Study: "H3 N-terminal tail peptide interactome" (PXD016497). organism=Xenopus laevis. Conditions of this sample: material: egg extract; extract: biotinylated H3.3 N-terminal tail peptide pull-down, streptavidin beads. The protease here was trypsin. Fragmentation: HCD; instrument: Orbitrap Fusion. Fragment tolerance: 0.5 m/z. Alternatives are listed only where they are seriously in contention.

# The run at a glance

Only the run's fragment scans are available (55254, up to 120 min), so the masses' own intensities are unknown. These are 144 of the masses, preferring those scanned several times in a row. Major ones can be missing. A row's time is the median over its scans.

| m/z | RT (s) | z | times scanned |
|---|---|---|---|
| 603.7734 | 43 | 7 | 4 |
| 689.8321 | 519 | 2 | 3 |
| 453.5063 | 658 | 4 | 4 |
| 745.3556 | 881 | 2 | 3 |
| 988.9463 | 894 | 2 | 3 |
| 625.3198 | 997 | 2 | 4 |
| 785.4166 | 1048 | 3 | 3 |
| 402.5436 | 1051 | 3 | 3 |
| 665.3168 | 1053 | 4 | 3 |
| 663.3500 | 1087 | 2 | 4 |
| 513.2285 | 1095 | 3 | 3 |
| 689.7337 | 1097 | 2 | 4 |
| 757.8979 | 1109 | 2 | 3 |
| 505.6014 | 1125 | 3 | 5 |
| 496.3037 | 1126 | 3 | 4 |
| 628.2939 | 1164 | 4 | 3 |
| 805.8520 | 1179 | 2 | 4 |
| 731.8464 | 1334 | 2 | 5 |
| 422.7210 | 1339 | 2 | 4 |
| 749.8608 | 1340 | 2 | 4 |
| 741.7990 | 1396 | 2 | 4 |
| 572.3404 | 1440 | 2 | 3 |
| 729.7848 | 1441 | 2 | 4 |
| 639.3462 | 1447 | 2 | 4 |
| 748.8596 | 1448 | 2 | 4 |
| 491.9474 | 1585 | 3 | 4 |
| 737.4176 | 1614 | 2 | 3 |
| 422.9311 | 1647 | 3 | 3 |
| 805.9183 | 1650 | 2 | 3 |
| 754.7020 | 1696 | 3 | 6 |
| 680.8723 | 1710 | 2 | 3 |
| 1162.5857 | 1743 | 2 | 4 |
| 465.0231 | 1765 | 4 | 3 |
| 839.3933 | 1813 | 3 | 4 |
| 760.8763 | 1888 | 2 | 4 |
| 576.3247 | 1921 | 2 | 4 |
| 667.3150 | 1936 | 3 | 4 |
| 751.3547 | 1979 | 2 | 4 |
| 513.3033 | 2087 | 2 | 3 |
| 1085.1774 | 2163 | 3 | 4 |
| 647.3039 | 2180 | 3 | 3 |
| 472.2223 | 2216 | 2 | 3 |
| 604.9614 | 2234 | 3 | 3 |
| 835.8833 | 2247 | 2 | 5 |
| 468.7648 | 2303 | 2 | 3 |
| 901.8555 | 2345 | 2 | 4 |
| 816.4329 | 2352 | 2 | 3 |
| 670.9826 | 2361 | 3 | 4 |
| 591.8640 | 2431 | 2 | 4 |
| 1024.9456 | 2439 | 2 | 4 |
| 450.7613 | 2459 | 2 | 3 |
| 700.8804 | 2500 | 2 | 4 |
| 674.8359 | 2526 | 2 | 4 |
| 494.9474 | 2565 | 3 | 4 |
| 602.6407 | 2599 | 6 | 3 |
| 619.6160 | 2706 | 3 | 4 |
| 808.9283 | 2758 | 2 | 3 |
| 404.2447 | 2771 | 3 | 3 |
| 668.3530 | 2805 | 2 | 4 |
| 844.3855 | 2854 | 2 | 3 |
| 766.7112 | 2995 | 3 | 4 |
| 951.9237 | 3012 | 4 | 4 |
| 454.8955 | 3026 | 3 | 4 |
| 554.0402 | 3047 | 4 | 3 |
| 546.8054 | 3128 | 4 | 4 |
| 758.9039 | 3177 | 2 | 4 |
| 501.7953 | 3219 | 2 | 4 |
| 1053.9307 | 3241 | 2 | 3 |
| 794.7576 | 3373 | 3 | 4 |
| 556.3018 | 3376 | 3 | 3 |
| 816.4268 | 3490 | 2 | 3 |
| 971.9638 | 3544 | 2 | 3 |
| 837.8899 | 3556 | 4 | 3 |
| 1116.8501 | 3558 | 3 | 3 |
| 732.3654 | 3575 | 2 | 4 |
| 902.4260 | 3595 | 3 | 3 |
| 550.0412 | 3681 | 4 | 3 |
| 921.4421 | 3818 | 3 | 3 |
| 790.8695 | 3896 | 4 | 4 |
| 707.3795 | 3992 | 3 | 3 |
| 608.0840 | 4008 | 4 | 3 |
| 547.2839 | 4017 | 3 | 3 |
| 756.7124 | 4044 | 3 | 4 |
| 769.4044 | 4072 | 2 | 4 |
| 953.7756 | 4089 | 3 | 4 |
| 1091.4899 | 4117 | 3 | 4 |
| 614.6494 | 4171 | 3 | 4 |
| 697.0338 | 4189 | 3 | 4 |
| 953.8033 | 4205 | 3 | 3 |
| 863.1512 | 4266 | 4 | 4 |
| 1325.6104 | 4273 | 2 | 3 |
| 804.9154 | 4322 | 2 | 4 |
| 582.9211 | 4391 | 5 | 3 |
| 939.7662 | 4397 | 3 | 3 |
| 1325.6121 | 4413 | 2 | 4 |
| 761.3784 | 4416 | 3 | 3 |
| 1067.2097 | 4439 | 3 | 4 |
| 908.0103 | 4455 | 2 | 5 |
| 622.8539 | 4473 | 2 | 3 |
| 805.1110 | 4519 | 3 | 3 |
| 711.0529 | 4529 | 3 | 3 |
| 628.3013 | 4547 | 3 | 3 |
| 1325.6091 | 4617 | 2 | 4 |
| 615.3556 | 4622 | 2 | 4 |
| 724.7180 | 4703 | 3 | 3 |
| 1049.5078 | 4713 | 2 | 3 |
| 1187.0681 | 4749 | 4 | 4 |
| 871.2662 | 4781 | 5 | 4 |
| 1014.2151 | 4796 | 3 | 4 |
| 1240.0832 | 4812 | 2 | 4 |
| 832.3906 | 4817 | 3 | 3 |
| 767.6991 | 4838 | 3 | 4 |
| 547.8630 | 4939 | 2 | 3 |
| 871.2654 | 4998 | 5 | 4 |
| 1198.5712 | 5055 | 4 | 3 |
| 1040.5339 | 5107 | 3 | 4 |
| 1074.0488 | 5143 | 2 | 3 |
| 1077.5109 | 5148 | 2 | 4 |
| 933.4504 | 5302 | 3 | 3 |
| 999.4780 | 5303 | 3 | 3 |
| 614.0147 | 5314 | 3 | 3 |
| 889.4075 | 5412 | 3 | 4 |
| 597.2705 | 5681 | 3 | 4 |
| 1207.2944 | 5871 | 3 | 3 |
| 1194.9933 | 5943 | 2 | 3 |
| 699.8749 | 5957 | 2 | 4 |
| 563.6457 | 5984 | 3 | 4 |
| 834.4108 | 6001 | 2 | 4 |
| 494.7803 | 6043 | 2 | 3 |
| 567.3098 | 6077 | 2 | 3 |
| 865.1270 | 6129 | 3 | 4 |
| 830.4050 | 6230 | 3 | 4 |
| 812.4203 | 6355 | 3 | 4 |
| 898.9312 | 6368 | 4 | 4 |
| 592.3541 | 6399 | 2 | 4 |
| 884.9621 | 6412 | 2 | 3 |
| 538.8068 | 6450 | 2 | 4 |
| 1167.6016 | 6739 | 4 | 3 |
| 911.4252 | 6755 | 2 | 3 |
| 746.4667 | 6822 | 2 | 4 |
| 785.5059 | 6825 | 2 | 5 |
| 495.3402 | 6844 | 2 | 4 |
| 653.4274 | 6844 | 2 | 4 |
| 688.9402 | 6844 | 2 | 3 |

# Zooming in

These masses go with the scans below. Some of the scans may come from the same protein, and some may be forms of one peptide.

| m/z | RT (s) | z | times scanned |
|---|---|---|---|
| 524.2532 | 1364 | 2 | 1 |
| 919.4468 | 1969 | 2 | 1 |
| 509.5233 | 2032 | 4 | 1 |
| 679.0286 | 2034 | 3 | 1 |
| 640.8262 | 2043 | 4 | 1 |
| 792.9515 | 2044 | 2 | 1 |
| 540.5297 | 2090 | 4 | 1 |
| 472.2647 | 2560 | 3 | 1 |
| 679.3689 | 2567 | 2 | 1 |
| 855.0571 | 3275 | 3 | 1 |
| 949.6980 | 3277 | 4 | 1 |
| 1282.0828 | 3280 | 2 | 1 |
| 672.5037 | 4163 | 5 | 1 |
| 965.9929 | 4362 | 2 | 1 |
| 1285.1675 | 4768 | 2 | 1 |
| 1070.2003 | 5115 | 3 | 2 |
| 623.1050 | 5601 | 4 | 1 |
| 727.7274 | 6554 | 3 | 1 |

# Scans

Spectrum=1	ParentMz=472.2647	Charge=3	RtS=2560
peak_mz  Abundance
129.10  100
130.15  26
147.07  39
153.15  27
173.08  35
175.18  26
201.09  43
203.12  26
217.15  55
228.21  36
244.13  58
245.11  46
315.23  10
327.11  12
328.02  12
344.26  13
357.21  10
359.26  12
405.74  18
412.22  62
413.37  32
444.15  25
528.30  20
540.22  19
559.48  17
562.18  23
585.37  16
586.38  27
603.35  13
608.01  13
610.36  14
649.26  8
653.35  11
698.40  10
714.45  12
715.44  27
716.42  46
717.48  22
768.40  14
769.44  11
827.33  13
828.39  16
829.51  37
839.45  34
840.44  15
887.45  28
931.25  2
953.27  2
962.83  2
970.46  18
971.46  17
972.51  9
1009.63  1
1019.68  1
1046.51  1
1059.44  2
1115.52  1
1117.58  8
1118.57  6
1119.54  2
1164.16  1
Matches:
#1 LSPFMADIKPAPK - high
Annotation: y1-H2O at 129.10, y1 at 147.07, a2 at 173.08, b2 at 201.09, y2 at 244.13, y3 at 315.23, y6^2 at 327.11, y11^3 at 405.74, y4 at 412.22, y5 at 540.22, y10^2 at 559.48, b11^2 at 586.38, y11^2 at 608.01, y6 at 653.35, y7 at 768.40, y8 at 839.45, y8+i at 840.44, y9 at 970.46, y10 at 1117.58, y10+i at 1118.57

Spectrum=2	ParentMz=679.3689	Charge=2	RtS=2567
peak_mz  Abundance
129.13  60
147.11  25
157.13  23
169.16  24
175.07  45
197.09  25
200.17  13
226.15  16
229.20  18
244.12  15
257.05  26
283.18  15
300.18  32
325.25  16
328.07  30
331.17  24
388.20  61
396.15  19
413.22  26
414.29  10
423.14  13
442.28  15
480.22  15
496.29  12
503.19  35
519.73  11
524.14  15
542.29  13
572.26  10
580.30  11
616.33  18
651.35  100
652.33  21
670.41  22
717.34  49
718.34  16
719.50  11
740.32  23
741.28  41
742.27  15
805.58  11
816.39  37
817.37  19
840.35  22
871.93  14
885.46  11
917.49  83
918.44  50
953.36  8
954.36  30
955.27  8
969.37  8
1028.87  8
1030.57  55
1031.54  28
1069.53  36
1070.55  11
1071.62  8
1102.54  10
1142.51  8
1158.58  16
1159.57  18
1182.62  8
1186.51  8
Matches:
#1 AGAGALTVTIDGPSK - high
Annotation: b2 at 129.13, y1 at 147.11, b3 at 200.17, b4 at 257.05, a5 at 300.18, b5 at 328.07, y3 at 331.17, y4 at 388.20, a6 at 413.22, b6-H2O at 423.14, y5 at 503.19, b7 at 542.29, y6 at 616.33, precursor-H2O^2 at 670.41, y7 at 717.34, y7+i at 718.34, y8 at 816.39, y8+i at 817.37, y9 at 917.49, y9+i at 918.44, y10 at 1030.57, y10+i at 1031.54, y12 at 1158.58

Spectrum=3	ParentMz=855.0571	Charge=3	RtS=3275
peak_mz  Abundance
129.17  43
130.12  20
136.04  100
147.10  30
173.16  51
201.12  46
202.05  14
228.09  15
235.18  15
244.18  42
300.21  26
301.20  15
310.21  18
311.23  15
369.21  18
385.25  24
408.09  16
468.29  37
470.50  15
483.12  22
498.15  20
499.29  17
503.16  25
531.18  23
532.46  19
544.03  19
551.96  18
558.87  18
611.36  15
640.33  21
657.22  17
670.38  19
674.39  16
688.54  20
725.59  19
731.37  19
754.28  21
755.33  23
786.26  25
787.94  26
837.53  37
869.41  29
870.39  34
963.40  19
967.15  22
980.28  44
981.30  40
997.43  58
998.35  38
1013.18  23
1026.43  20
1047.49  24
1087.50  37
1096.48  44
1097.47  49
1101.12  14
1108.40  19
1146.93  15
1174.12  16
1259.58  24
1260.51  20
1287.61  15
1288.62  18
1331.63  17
Matches:
#1 TVVSNPSGNFTEAYVQDNGDGTYK - fairly high
Annotation: y1-H2O at 129.17, immonium Y at 136.04, y1 at 147.10, a2 at 173.16, b2 at 201.12, b3 at 300.21, y2 at 310.21, b4-H2O at 369.21, y4 at 468.29, y6 at 640.33, b14-H2O^2 at 725.59, y7 at 754.28, y8 at 869.41, y9 at 997.43, y9+i at 998.35, b11-NH3 at 1087.50, y10 at 1096.48, y11 at 1259.58, y11+i at 1260.51, b13-NH3 at 1287.61

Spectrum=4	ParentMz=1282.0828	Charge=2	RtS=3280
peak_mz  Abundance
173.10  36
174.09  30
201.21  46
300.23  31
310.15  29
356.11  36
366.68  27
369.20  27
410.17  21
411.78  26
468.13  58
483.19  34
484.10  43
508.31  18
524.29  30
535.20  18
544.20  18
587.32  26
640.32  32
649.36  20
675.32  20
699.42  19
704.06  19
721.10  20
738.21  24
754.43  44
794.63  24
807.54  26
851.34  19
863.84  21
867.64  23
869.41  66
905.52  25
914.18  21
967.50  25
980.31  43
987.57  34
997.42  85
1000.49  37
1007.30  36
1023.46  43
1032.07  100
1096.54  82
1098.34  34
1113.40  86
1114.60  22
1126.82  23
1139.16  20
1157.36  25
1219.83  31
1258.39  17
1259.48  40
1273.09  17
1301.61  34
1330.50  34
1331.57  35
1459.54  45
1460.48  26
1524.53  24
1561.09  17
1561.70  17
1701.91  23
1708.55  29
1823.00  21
The same neutral mass as scan 3, in a different charge state and at about the same time. Shared peaks include scan 3's y2, y4, y6, y7, y8, y9, y10 and y11.
Matches:
#1 TVVSNPSGNFTEAYVQDNGDGTYK - high
Annotation: a2 at 173.10, b2 at 201.21, b3 at 300.23, y2 at 310.15, b4-H2O at 369.20, y4 at 468.13, b5-H2O at 483.19, y6 at 640.32, y7 at 754.43, y8-H2O at 851.34, y8 at 869.41, y9 at 997.42, y19^2 at 1032.07, y10 at 1096.54, y11 at 1259.48, precursor-H2O^2 at 1273.09, y12 at 1330.50, y12+i at 1331.57, y13 at 1459.54, y13+i at 1460.48

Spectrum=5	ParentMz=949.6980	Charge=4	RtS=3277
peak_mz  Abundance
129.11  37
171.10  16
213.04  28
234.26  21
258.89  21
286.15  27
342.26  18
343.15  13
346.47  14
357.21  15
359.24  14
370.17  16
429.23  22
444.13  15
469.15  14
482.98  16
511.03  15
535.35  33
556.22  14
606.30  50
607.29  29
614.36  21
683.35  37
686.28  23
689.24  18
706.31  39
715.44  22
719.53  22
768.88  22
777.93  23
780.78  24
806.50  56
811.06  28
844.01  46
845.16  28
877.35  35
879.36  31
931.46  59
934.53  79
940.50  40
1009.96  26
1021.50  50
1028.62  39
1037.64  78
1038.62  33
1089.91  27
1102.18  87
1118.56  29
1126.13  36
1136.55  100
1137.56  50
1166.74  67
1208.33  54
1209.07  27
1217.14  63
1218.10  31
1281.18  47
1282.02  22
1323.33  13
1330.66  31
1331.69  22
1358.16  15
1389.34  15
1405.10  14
Matches:
#1 VGEVESSKAIDDKAAADEEEEETQVDSGASLASTLSK - high
Annotation: a2 or y1-H2O at 129.11, y2 at 234.26, b3 at 286.15, a4 at 357.21, b9^2 at 444.13, y5 at 535.35, y6 at 606.30, b14^2 at 715.44, y7 at 719.53, y8 at 806.50, b17^2 at 844.01, y9 at 877.35, y10 at 934.53, y11 at 1021.50, b20-H2O^2 at 1028.62, b20^2 at 1037.64, b21^2 at 1102.18, y12-H2O at 1118.56, y12 at 1136.55, y12+i at 1137.56, b22^2 at 1166.74, b23^2 at 1217.14, b24^2 at 1281.18, b25^2 at 1330.66

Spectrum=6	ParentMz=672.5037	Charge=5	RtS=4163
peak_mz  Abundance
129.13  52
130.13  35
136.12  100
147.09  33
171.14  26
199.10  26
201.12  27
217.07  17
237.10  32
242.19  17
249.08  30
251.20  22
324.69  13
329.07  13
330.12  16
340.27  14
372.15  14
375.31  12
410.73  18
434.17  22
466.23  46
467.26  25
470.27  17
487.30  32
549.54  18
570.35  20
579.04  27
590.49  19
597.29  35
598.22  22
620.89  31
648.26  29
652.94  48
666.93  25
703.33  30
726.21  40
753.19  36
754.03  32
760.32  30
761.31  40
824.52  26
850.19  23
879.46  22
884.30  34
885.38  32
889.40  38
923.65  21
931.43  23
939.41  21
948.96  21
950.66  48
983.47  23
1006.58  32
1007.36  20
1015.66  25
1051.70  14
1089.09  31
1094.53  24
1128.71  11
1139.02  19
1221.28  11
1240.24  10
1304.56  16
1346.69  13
Matches:
#1 SFHDPNGEVVTYISEAHEHDGYLYMGSFR isolated at M+1 - very low
Annotation: immonium Y at 136.12, b2-H2O at 217.07, b3 at 372.15, y4 at 466.23, b4 at 487.30, y5 at 597.29, y6 at 760.32, b8 at 884.30, b9 at 983.47, y17^2 at 1006.58, b12 at 1346.69

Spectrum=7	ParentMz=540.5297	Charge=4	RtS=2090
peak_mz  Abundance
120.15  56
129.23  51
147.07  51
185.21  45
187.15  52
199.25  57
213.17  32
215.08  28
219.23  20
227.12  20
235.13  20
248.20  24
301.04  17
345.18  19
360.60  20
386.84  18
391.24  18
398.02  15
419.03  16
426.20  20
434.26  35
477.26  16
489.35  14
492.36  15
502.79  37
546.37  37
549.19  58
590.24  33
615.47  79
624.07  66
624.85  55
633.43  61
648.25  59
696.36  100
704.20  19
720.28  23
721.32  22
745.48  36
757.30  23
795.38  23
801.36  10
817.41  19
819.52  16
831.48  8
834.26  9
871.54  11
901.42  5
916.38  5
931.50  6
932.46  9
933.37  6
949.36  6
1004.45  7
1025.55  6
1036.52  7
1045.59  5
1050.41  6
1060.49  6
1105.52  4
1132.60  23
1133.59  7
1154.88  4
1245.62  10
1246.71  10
Matches:
#1 LVTSHSLHESSSVFVDSVTK - high
Annotation: immonium F at 120.15, y1 at 147.07, a2 at 185.21, b2 at 213.17, y2 at 248.20, y4 at 434.26, b9^2 at 502.79, b10^2 at 546.37, y5 at 549.19, b11^2 at 590.24, b12^2 at 633.43, y6 at 648.25, b7-H2O at 720.28, y7 at 795.38, b9 at 1004.45, y10-H2O at 1050.41

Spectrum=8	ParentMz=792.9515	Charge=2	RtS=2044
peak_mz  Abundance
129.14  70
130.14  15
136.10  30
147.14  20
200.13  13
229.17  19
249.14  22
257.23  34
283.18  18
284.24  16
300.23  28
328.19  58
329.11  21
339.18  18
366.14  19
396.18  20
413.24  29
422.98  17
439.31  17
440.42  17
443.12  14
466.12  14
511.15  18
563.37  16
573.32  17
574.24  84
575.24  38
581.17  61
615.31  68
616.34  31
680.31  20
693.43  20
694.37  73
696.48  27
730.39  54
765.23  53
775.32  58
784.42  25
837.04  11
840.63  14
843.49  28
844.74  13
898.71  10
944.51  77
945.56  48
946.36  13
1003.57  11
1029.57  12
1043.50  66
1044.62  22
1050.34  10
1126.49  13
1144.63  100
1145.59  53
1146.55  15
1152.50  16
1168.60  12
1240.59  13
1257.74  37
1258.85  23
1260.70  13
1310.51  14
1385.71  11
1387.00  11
Against scan 2, the neutral mass is about 227.17 Da heavier. Recurring here: scan 2's b3, b4, b5 and y1. Moved by the same mass: that scan's y4 to 615.31 (y6 here), y5 to 730.39 (y7 here), y6 to 843.49 (y8 here), y7 to 944.51 (y9 here), y8 to 1043.50 (y10 here).
Matches:
#1 AGAGALTVTIDGPSKVK - high
Annotation: b2 or y1-H2O at 129.14, y1 at 147.14, b3 at 200.13, y2-NH3 or a4 at 229.17, b4 at 257.23, a5 at 300.23, b5 at 328.19, a6 at 413.24, y11^2 at 573.32, y6 at 615.31, y6+i at 616.34, y14^2 at 693.43, y7 at 730.39, y8 at 843.49, y9 at 944.51, y9+i at 945.56, y10 at 1043.50, y10+i at 1044.62, y11 at 1144.63, y11+i at 1145.59, y12 at 1257.74, y12+i at 1258.85, y14 at 1385.71

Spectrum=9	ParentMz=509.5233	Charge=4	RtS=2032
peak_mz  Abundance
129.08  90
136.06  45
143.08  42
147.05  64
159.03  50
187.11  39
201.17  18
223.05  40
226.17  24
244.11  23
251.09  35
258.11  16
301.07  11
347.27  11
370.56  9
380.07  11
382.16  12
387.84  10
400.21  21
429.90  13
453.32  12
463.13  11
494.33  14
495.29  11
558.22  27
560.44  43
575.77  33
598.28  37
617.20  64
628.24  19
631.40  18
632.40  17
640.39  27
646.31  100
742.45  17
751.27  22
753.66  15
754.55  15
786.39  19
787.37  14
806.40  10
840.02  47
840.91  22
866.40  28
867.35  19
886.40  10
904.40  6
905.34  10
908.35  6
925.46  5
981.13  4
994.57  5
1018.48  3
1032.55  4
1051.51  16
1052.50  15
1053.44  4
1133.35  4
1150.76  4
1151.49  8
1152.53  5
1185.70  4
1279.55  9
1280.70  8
Matches:
#1 VSGLGDKVEVGKDQEFTVK - high
Annotation: y1-H2O at 129.08, y1 at 147.05, a2 at 159.03, b2 at 187.11, b3-H2O at 226.17, b3 at 244.11, y3 at 347.27, y4 at 494.33, y15^3 at 560.44, y10^2 at 575.77, y16^3 at 598.28, y17^3 at 617.20, y11-H2O^2 at 631.40, y11^2 or b7-NH3 at 640.39, y18^3 at 646.31, y6 at 751.27, y15^2 at 840.02, y7 at 866.40, y7+i at 867.35, b17-H2O^2 at 886.40, y17^2 at 925.46, y8 at 994.57, y9 at 1051.51, y10 at 1150.76, y11 at 1279.55, y11+i at 1280.70

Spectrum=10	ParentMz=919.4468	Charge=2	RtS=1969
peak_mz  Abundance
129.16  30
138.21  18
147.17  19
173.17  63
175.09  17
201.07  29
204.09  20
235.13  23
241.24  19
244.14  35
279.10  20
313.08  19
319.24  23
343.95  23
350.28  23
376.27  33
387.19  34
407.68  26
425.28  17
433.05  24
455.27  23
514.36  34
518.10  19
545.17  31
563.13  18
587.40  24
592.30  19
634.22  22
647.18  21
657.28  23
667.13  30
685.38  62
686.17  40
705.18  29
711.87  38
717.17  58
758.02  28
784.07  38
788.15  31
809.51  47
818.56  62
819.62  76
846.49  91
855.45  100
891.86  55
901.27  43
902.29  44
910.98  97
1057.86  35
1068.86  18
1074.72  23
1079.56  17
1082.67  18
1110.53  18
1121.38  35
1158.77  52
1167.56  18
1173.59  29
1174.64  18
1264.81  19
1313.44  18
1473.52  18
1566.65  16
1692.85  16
Matches:
#1 SIADMFVNQDRNKDGK - high
Annotation: y1-H2O at 129.16, y1 at 147.17, a2 at 173.17, b2 at 201.07, y2 at 204.09, a3 at 244.14, y3 at 319.24, b4 at 387.19, b5 at 518.10, y10^2 at 587.40, b6-H2O at 647.18, y6 at 717.17, y13^2 at 784.07, y14^2 at 819.62, b15^2 at 846.49, b10 at 1121.38, y10 at 1173.59, y10+i at 1174.64, y13 at 1566.65

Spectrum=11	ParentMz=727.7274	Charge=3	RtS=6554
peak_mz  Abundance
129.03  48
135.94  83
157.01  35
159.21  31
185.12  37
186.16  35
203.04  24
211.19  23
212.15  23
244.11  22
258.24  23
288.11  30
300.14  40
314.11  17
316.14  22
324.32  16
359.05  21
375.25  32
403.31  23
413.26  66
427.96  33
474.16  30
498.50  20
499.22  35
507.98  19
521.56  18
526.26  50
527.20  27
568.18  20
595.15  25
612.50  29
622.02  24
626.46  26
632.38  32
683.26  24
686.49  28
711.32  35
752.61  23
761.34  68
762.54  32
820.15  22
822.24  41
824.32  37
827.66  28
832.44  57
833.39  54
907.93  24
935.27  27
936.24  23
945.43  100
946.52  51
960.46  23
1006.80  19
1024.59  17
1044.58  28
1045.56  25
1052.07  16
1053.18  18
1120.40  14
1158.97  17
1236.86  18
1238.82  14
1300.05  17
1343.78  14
Matches:
#1 SDPILPNTDAIVLAESAVLDK - high
Annotation: y1-H2O at 129.03, b2 at 203.04, y2-H2O at 244.11, b3 at 300.14, y3 at 375.25, b4 at 413.26, y4 at 474.16, b5 at 526.26, y6 at 632.38, b14^2 at 711.32, y7 at 761.34, y8 at 832.44, y9 at 945.43, y9+i at 946.52, b19^2 at 960.46, b10 at 1024.59, y10 at 1044.58, y13 at 1343.78

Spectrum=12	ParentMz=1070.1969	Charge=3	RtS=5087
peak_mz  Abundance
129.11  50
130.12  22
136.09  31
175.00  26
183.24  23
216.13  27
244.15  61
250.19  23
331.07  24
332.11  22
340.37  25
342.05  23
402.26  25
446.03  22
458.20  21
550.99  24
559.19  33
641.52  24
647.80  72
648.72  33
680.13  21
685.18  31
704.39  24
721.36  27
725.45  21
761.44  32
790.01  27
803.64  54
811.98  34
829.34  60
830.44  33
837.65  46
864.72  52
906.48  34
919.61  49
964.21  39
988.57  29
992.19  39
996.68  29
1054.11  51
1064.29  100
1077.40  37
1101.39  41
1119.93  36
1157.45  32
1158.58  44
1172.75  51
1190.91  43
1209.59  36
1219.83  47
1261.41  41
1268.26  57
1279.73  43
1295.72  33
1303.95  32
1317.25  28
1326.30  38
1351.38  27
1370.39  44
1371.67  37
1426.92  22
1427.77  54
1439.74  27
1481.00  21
Matches:
#1 MAQDLKEVIEHLNTSAGPGDASNPLQQICK isolated at M+1 - medium
#2 MAQDLKEVIEHLNTSAGPGDASN(deam)PLQQICK - very low
Annotation (top candidate): a2 at 175.00, y2 at 250.19, b3 at 331.07, b4 at 446.03, b8^2 at 458.20, b5 at 559.19, b11^2 at 647.80, b12^2 at 704.39, b13^2 at 761.44, b14^2 at 811.98, y7 at 829.34, y7+i at 830.44, b26^3 at 906.48, b17^2 at 919.61, b19^2 or y28-H2O^3 at 996.68, b20^2 at 1054.11, y10 at 1101.39, b10 at 1157.45, y24^2 at 1261.41, y13 at 1370.39, y14 at 1427.77

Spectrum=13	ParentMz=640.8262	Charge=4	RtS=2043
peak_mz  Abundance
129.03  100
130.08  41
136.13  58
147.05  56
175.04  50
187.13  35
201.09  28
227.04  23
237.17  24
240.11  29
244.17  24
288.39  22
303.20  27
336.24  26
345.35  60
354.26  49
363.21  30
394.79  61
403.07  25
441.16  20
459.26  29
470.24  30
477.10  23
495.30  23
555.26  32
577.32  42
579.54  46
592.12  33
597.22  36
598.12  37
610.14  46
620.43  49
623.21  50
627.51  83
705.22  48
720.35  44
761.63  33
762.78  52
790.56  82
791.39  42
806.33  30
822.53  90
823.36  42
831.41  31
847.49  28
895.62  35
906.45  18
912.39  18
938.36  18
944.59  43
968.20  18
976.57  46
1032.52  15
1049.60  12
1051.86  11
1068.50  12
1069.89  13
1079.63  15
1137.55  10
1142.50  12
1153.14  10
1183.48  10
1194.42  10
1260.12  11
Matches: unknown

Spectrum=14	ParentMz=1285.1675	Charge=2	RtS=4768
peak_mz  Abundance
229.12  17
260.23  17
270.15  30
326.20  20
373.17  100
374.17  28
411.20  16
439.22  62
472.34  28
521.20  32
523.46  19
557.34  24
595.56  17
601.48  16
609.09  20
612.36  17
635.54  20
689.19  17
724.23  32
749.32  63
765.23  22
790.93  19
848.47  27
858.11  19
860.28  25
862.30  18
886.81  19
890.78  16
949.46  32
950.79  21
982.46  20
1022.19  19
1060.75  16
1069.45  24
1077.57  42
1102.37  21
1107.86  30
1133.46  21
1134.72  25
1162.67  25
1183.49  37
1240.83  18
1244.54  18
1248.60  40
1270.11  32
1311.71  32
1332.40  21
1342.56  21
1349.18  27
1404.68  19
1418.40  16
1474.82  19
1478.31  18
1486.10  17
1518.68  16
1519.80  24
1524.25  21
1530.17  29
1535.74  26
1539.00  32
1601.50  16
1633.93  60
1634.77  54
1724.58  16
Matches:
#1 GIVEPVEIVDNGNGVQTVNYVPTR - high
Annotation: b3 at 270.15, y3 at 373.17, y3+i at 374.17, y4 at 472.34, b7 at 724.23, y6 at 749.32, y7 at 848.47, y8 at 949.46, y9 at 1077.57, y13 at 1404.68, b15-H2O at 1474.82, y14 at 1518.68, y15 at 1633.93, y15+i at 1634.77

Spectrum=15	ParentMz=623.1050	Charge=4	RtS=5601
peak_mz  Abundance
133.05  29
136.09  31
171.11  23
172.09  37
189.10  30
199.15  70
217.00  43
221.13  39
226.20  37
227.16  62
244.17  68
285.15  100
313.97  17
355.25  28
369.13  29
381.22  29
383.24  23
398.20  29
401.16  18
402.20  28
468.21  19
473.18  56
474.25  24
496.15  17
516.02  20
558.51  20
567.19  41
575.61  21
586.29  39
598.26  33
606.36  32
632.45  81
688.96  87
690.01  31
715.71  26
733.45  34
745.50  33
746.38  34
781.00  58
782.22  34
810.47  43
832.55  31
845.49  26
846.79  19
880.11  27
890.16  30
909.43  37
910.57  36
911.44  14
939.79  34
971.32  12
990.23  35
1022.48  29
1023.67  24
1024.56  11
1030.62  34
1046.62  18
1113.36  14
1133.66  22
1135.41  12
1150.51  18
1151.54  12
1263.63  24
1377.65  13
Matches:
#1 NGIIITTSEAILLQLVADKDHPK - high
Annotation: b2 at 172.09, y2-H2O at 226.20, y2-NH3 at 227.16, y2 at 244.17, b3 at 285.15, y3 at 381.22, b4 at 398.20, y4 at 496.15, y11^2 at 632.45, y12^2 at 688.96, y13^2 at 745.50, y14^2 at 781.00, y7 at 810.47, y15^2 at 845.49, y16-H2O^2 at 880.11, y8 at 909.43, y17^2 at 939.79, y18^2 at 990.23, y9 at 1022.48, y9+i at 1023.67, y10-NH3 at 1133.66, y10 at 1150.51, y10+i at 1151.54, y11 at 1263.63

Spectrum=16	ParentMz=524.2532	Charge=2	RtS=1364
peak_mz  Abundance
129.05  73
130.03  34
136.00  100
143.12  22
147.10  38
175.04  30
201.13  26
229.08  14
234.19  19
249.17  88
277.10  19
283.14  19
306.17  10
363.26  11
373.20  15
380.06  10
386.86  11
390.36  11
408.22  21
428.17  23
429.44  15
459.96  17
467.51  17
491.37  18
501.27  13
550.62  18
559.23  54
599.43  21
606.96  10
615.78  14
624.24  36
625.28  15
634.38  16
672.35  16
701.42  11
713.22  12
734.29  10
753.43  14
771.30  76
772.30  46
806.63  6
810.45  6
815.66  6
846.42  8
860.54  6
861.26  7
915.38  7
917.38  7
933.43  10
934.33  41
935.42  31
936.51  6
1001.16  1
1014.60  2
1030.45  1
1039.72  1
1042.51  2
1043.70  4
Matches:
#1 IYFTDSSSK - high
Annotation: y1-H2O at 129.05, immonium Y at 136.00, y1 at 147.10, y2 at 234.19, a2 at 249.17, b2 at 277.10, y4 at 408.22, y6 at 624.24, y6+i at 625.28, y7 at 771.30, y7+i at 772.30, y8-NH3 at 917.38, y8 at 934.33, y8+i at 935.42

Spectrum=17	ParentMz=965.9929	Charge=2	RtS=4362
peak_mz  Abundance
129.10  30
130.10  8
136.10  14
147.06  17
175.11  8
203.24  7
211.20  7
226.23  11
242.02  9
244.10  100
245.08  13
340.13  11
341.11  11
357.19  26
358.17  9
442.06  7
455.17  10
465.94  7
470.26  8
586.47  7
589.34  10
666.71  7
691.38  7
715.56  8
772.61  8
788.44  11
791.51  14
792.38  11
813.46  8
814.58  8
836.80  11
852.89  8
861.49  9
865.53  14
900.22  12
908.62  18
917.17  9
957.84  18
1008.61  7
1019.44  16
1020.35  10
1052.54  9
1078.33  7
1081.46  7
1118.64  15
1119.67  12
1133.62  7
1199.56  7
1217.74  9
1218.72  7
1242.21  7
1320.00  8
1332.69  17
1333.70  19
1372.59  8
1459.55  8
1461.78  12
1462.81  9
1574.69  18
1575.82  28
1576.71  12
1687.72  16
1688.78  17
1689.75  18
Matches:
#1 DSGPLEDVVIDRYDIPK - high
Annotation: y1-H2O at 129.10, immonium Y at 136.10, y1 at 147.06, a2 at 175.11, b2 at 203.24, y2-H2O at 226.23, b3-H2O at 242.02, y2 at 244.10, y3 or b4 at 357.19, a5 at 442.06, y4-NH3 at 455.17, b5 at 470.26, y11^2 at 666.71, y6 at 791.51, b8 at 813.46, y14^2 at 836.80, y16^2 at 908.62, y8 at 1019.44, y8+i at 1020.35, y9 at 1118.64, y9+i at 1119.67, y10-H2O at 1199.56, y10 at 1217.74, y10+i at 1218.72, y11 at 1332.69, b13 at 1459.55, y12 at 1461.78, y12+i at 1462.81, b14 or y13 at 1574.69, b15 at 1687.72, b15+i at 1688.78

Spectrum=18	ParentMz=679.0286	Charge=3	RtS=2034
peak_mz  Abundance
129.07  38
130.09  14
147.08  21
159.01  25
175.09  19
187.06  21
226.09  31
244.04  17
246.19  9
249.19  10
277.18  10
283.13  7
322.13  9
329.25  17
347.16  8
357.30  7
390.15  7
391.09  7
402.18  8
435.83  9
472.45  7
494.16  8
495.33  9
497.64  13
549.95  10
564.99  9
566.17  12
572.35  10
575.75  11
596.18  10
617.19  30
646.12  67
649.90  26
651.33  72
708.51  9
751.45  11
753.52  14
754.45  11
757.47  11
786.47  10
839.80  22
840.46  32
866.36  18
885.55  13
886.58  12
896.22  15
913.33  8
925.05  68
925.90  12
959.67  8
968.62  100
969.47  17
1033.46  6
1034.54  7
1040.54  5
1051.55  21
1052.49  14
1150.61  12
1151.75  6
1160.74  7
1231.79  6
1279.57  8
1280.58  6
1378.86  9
The same neutral mass as scan 9, at another charge and at about the same time. Shared peaks include scan 9's y9, y10, y10^2, y11, y15^2, y17^2, y17^3 and y18^3.
Matches:
#1 VSGLGDKVEVGKDQEFTVK - high
Annotation: y1-H2O at 129.07, y1 at 147.08, a2 at 159.01, b2 at 187.06, b3-H2O at 226.09, b3 at 244.04, y2 at 246.19, y3 at 347.16, b4 at 357.30, y4 at 494.16, y10^2 at 575.75, y17^3 at 617.19, y18^3 at 646.12, y6 at 751.45, y15^2 at 839.80, y7 at 866.36, b9 at 885.55, y17^2 at 925.05, y18-H2O^2 at 959.67, y18^2 at 968.62, y9-H2O at 1033.46, y9-NH3 at 1034.54, y9 at 1051.55, y9+i at 1052.49, y10 at 1150.61, y10+i at 1151.75, y11 at 1279.57, y11+i at 1280.58

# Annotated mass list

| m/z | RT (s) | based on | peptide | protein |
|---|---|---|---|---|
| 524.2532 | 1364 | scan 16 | IYFTDSSSK | apmap.L |
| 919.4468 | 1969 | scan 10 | SIADMFVNQDRNKDGK | fkbp10.L |
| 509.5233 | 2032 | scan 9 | VSGLGDKVEVGKDQEFTVK | Filamin-A isoform X1 (A0A8J1LP05) |
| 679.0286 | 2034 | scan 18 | VSGLGDKVEVGKDQEFTVK | Filamin-A isoform X1 (A0A8J1LP05) |
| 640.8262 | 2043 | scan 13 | unlabelled | - |
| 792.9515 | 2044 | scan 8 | AGAGALTVTIDGPSKVK | Filamin-A isoform X1 (A0A8J1LP05) |
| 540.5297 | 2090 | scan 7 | LVTSHSLHESSSVFVDSVTK | Filamin-A isoform X1 (A0A8J1LP05) |
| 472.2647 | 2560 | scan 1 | LSPFMADIKPAPK | Filamin-A isoform X1 (A0A8J1LP05) |
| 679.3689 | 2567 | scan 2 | AGAGALTVTIDGPSK | Filamin-A isoform X1 (A0A8J1LP05) |
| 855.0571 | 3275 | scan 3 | TVVSNPSGNFTEAYVQDNGDGTYK | Filamin-A isoform X1 (A0A8J1LP05) |
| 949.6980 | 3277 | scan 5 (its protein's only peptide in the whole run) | VGEVESSKAIDDKAAADEEEEETQVDSGASLASTLSK | gpatch8.S (rests on one peptide) |
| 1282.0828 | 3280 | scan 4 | TVVSNPSGNFTEAYVQDNGDGTYK | Filamin-A isoform X1 (A0A8J1LP05) |
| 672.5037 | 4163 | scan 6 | SFHDPNGEVVTYISEAHEHDGYLYMGSFR isolated at M+1 (only a guess) | apmap.L, if the peptide is right |
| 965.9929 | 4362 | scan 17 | DSGPLEDVVIDRYDIPK | fkbp10.L |
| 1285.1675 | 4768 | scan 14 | GIVEPVEIVDNGNGVQTVNYVPTR | Filamin-A isoform X1 (A0A8J1LP05) |
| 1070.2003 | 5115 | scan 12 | MAQDLKEVIEHLNTSAGPGDASNPLQQICK isolated at M+1 (modification uncertain) | nup62.L |
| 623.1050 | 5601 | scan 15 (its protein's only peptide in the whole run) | NGIIITTSEAILLQLVADKDHPK | isoc1 (rests on one peptide) |
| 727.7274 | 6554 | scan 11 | SDPILPNTDAIVLAESAVLDK | znrd2.S |

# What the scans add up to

- Scans 1, 2, 3, 4, 7, 8, 9, 14 and 18: 7 peptides of Filamin-A isoform X1 (LOC108699999, A0A8J1LP05). These scans cover residues 655-667, 975-993, 1294-1317, 1491-1514, 2454-2470 and 2518-2537 of its 2644 residues.
- Scans 10 and 17: 2 peptides of peptidylprolyl isomerase (fkbp10.L, Q9I8P8). These scans cover residues 20-36 and 528-543 of its 564 residues.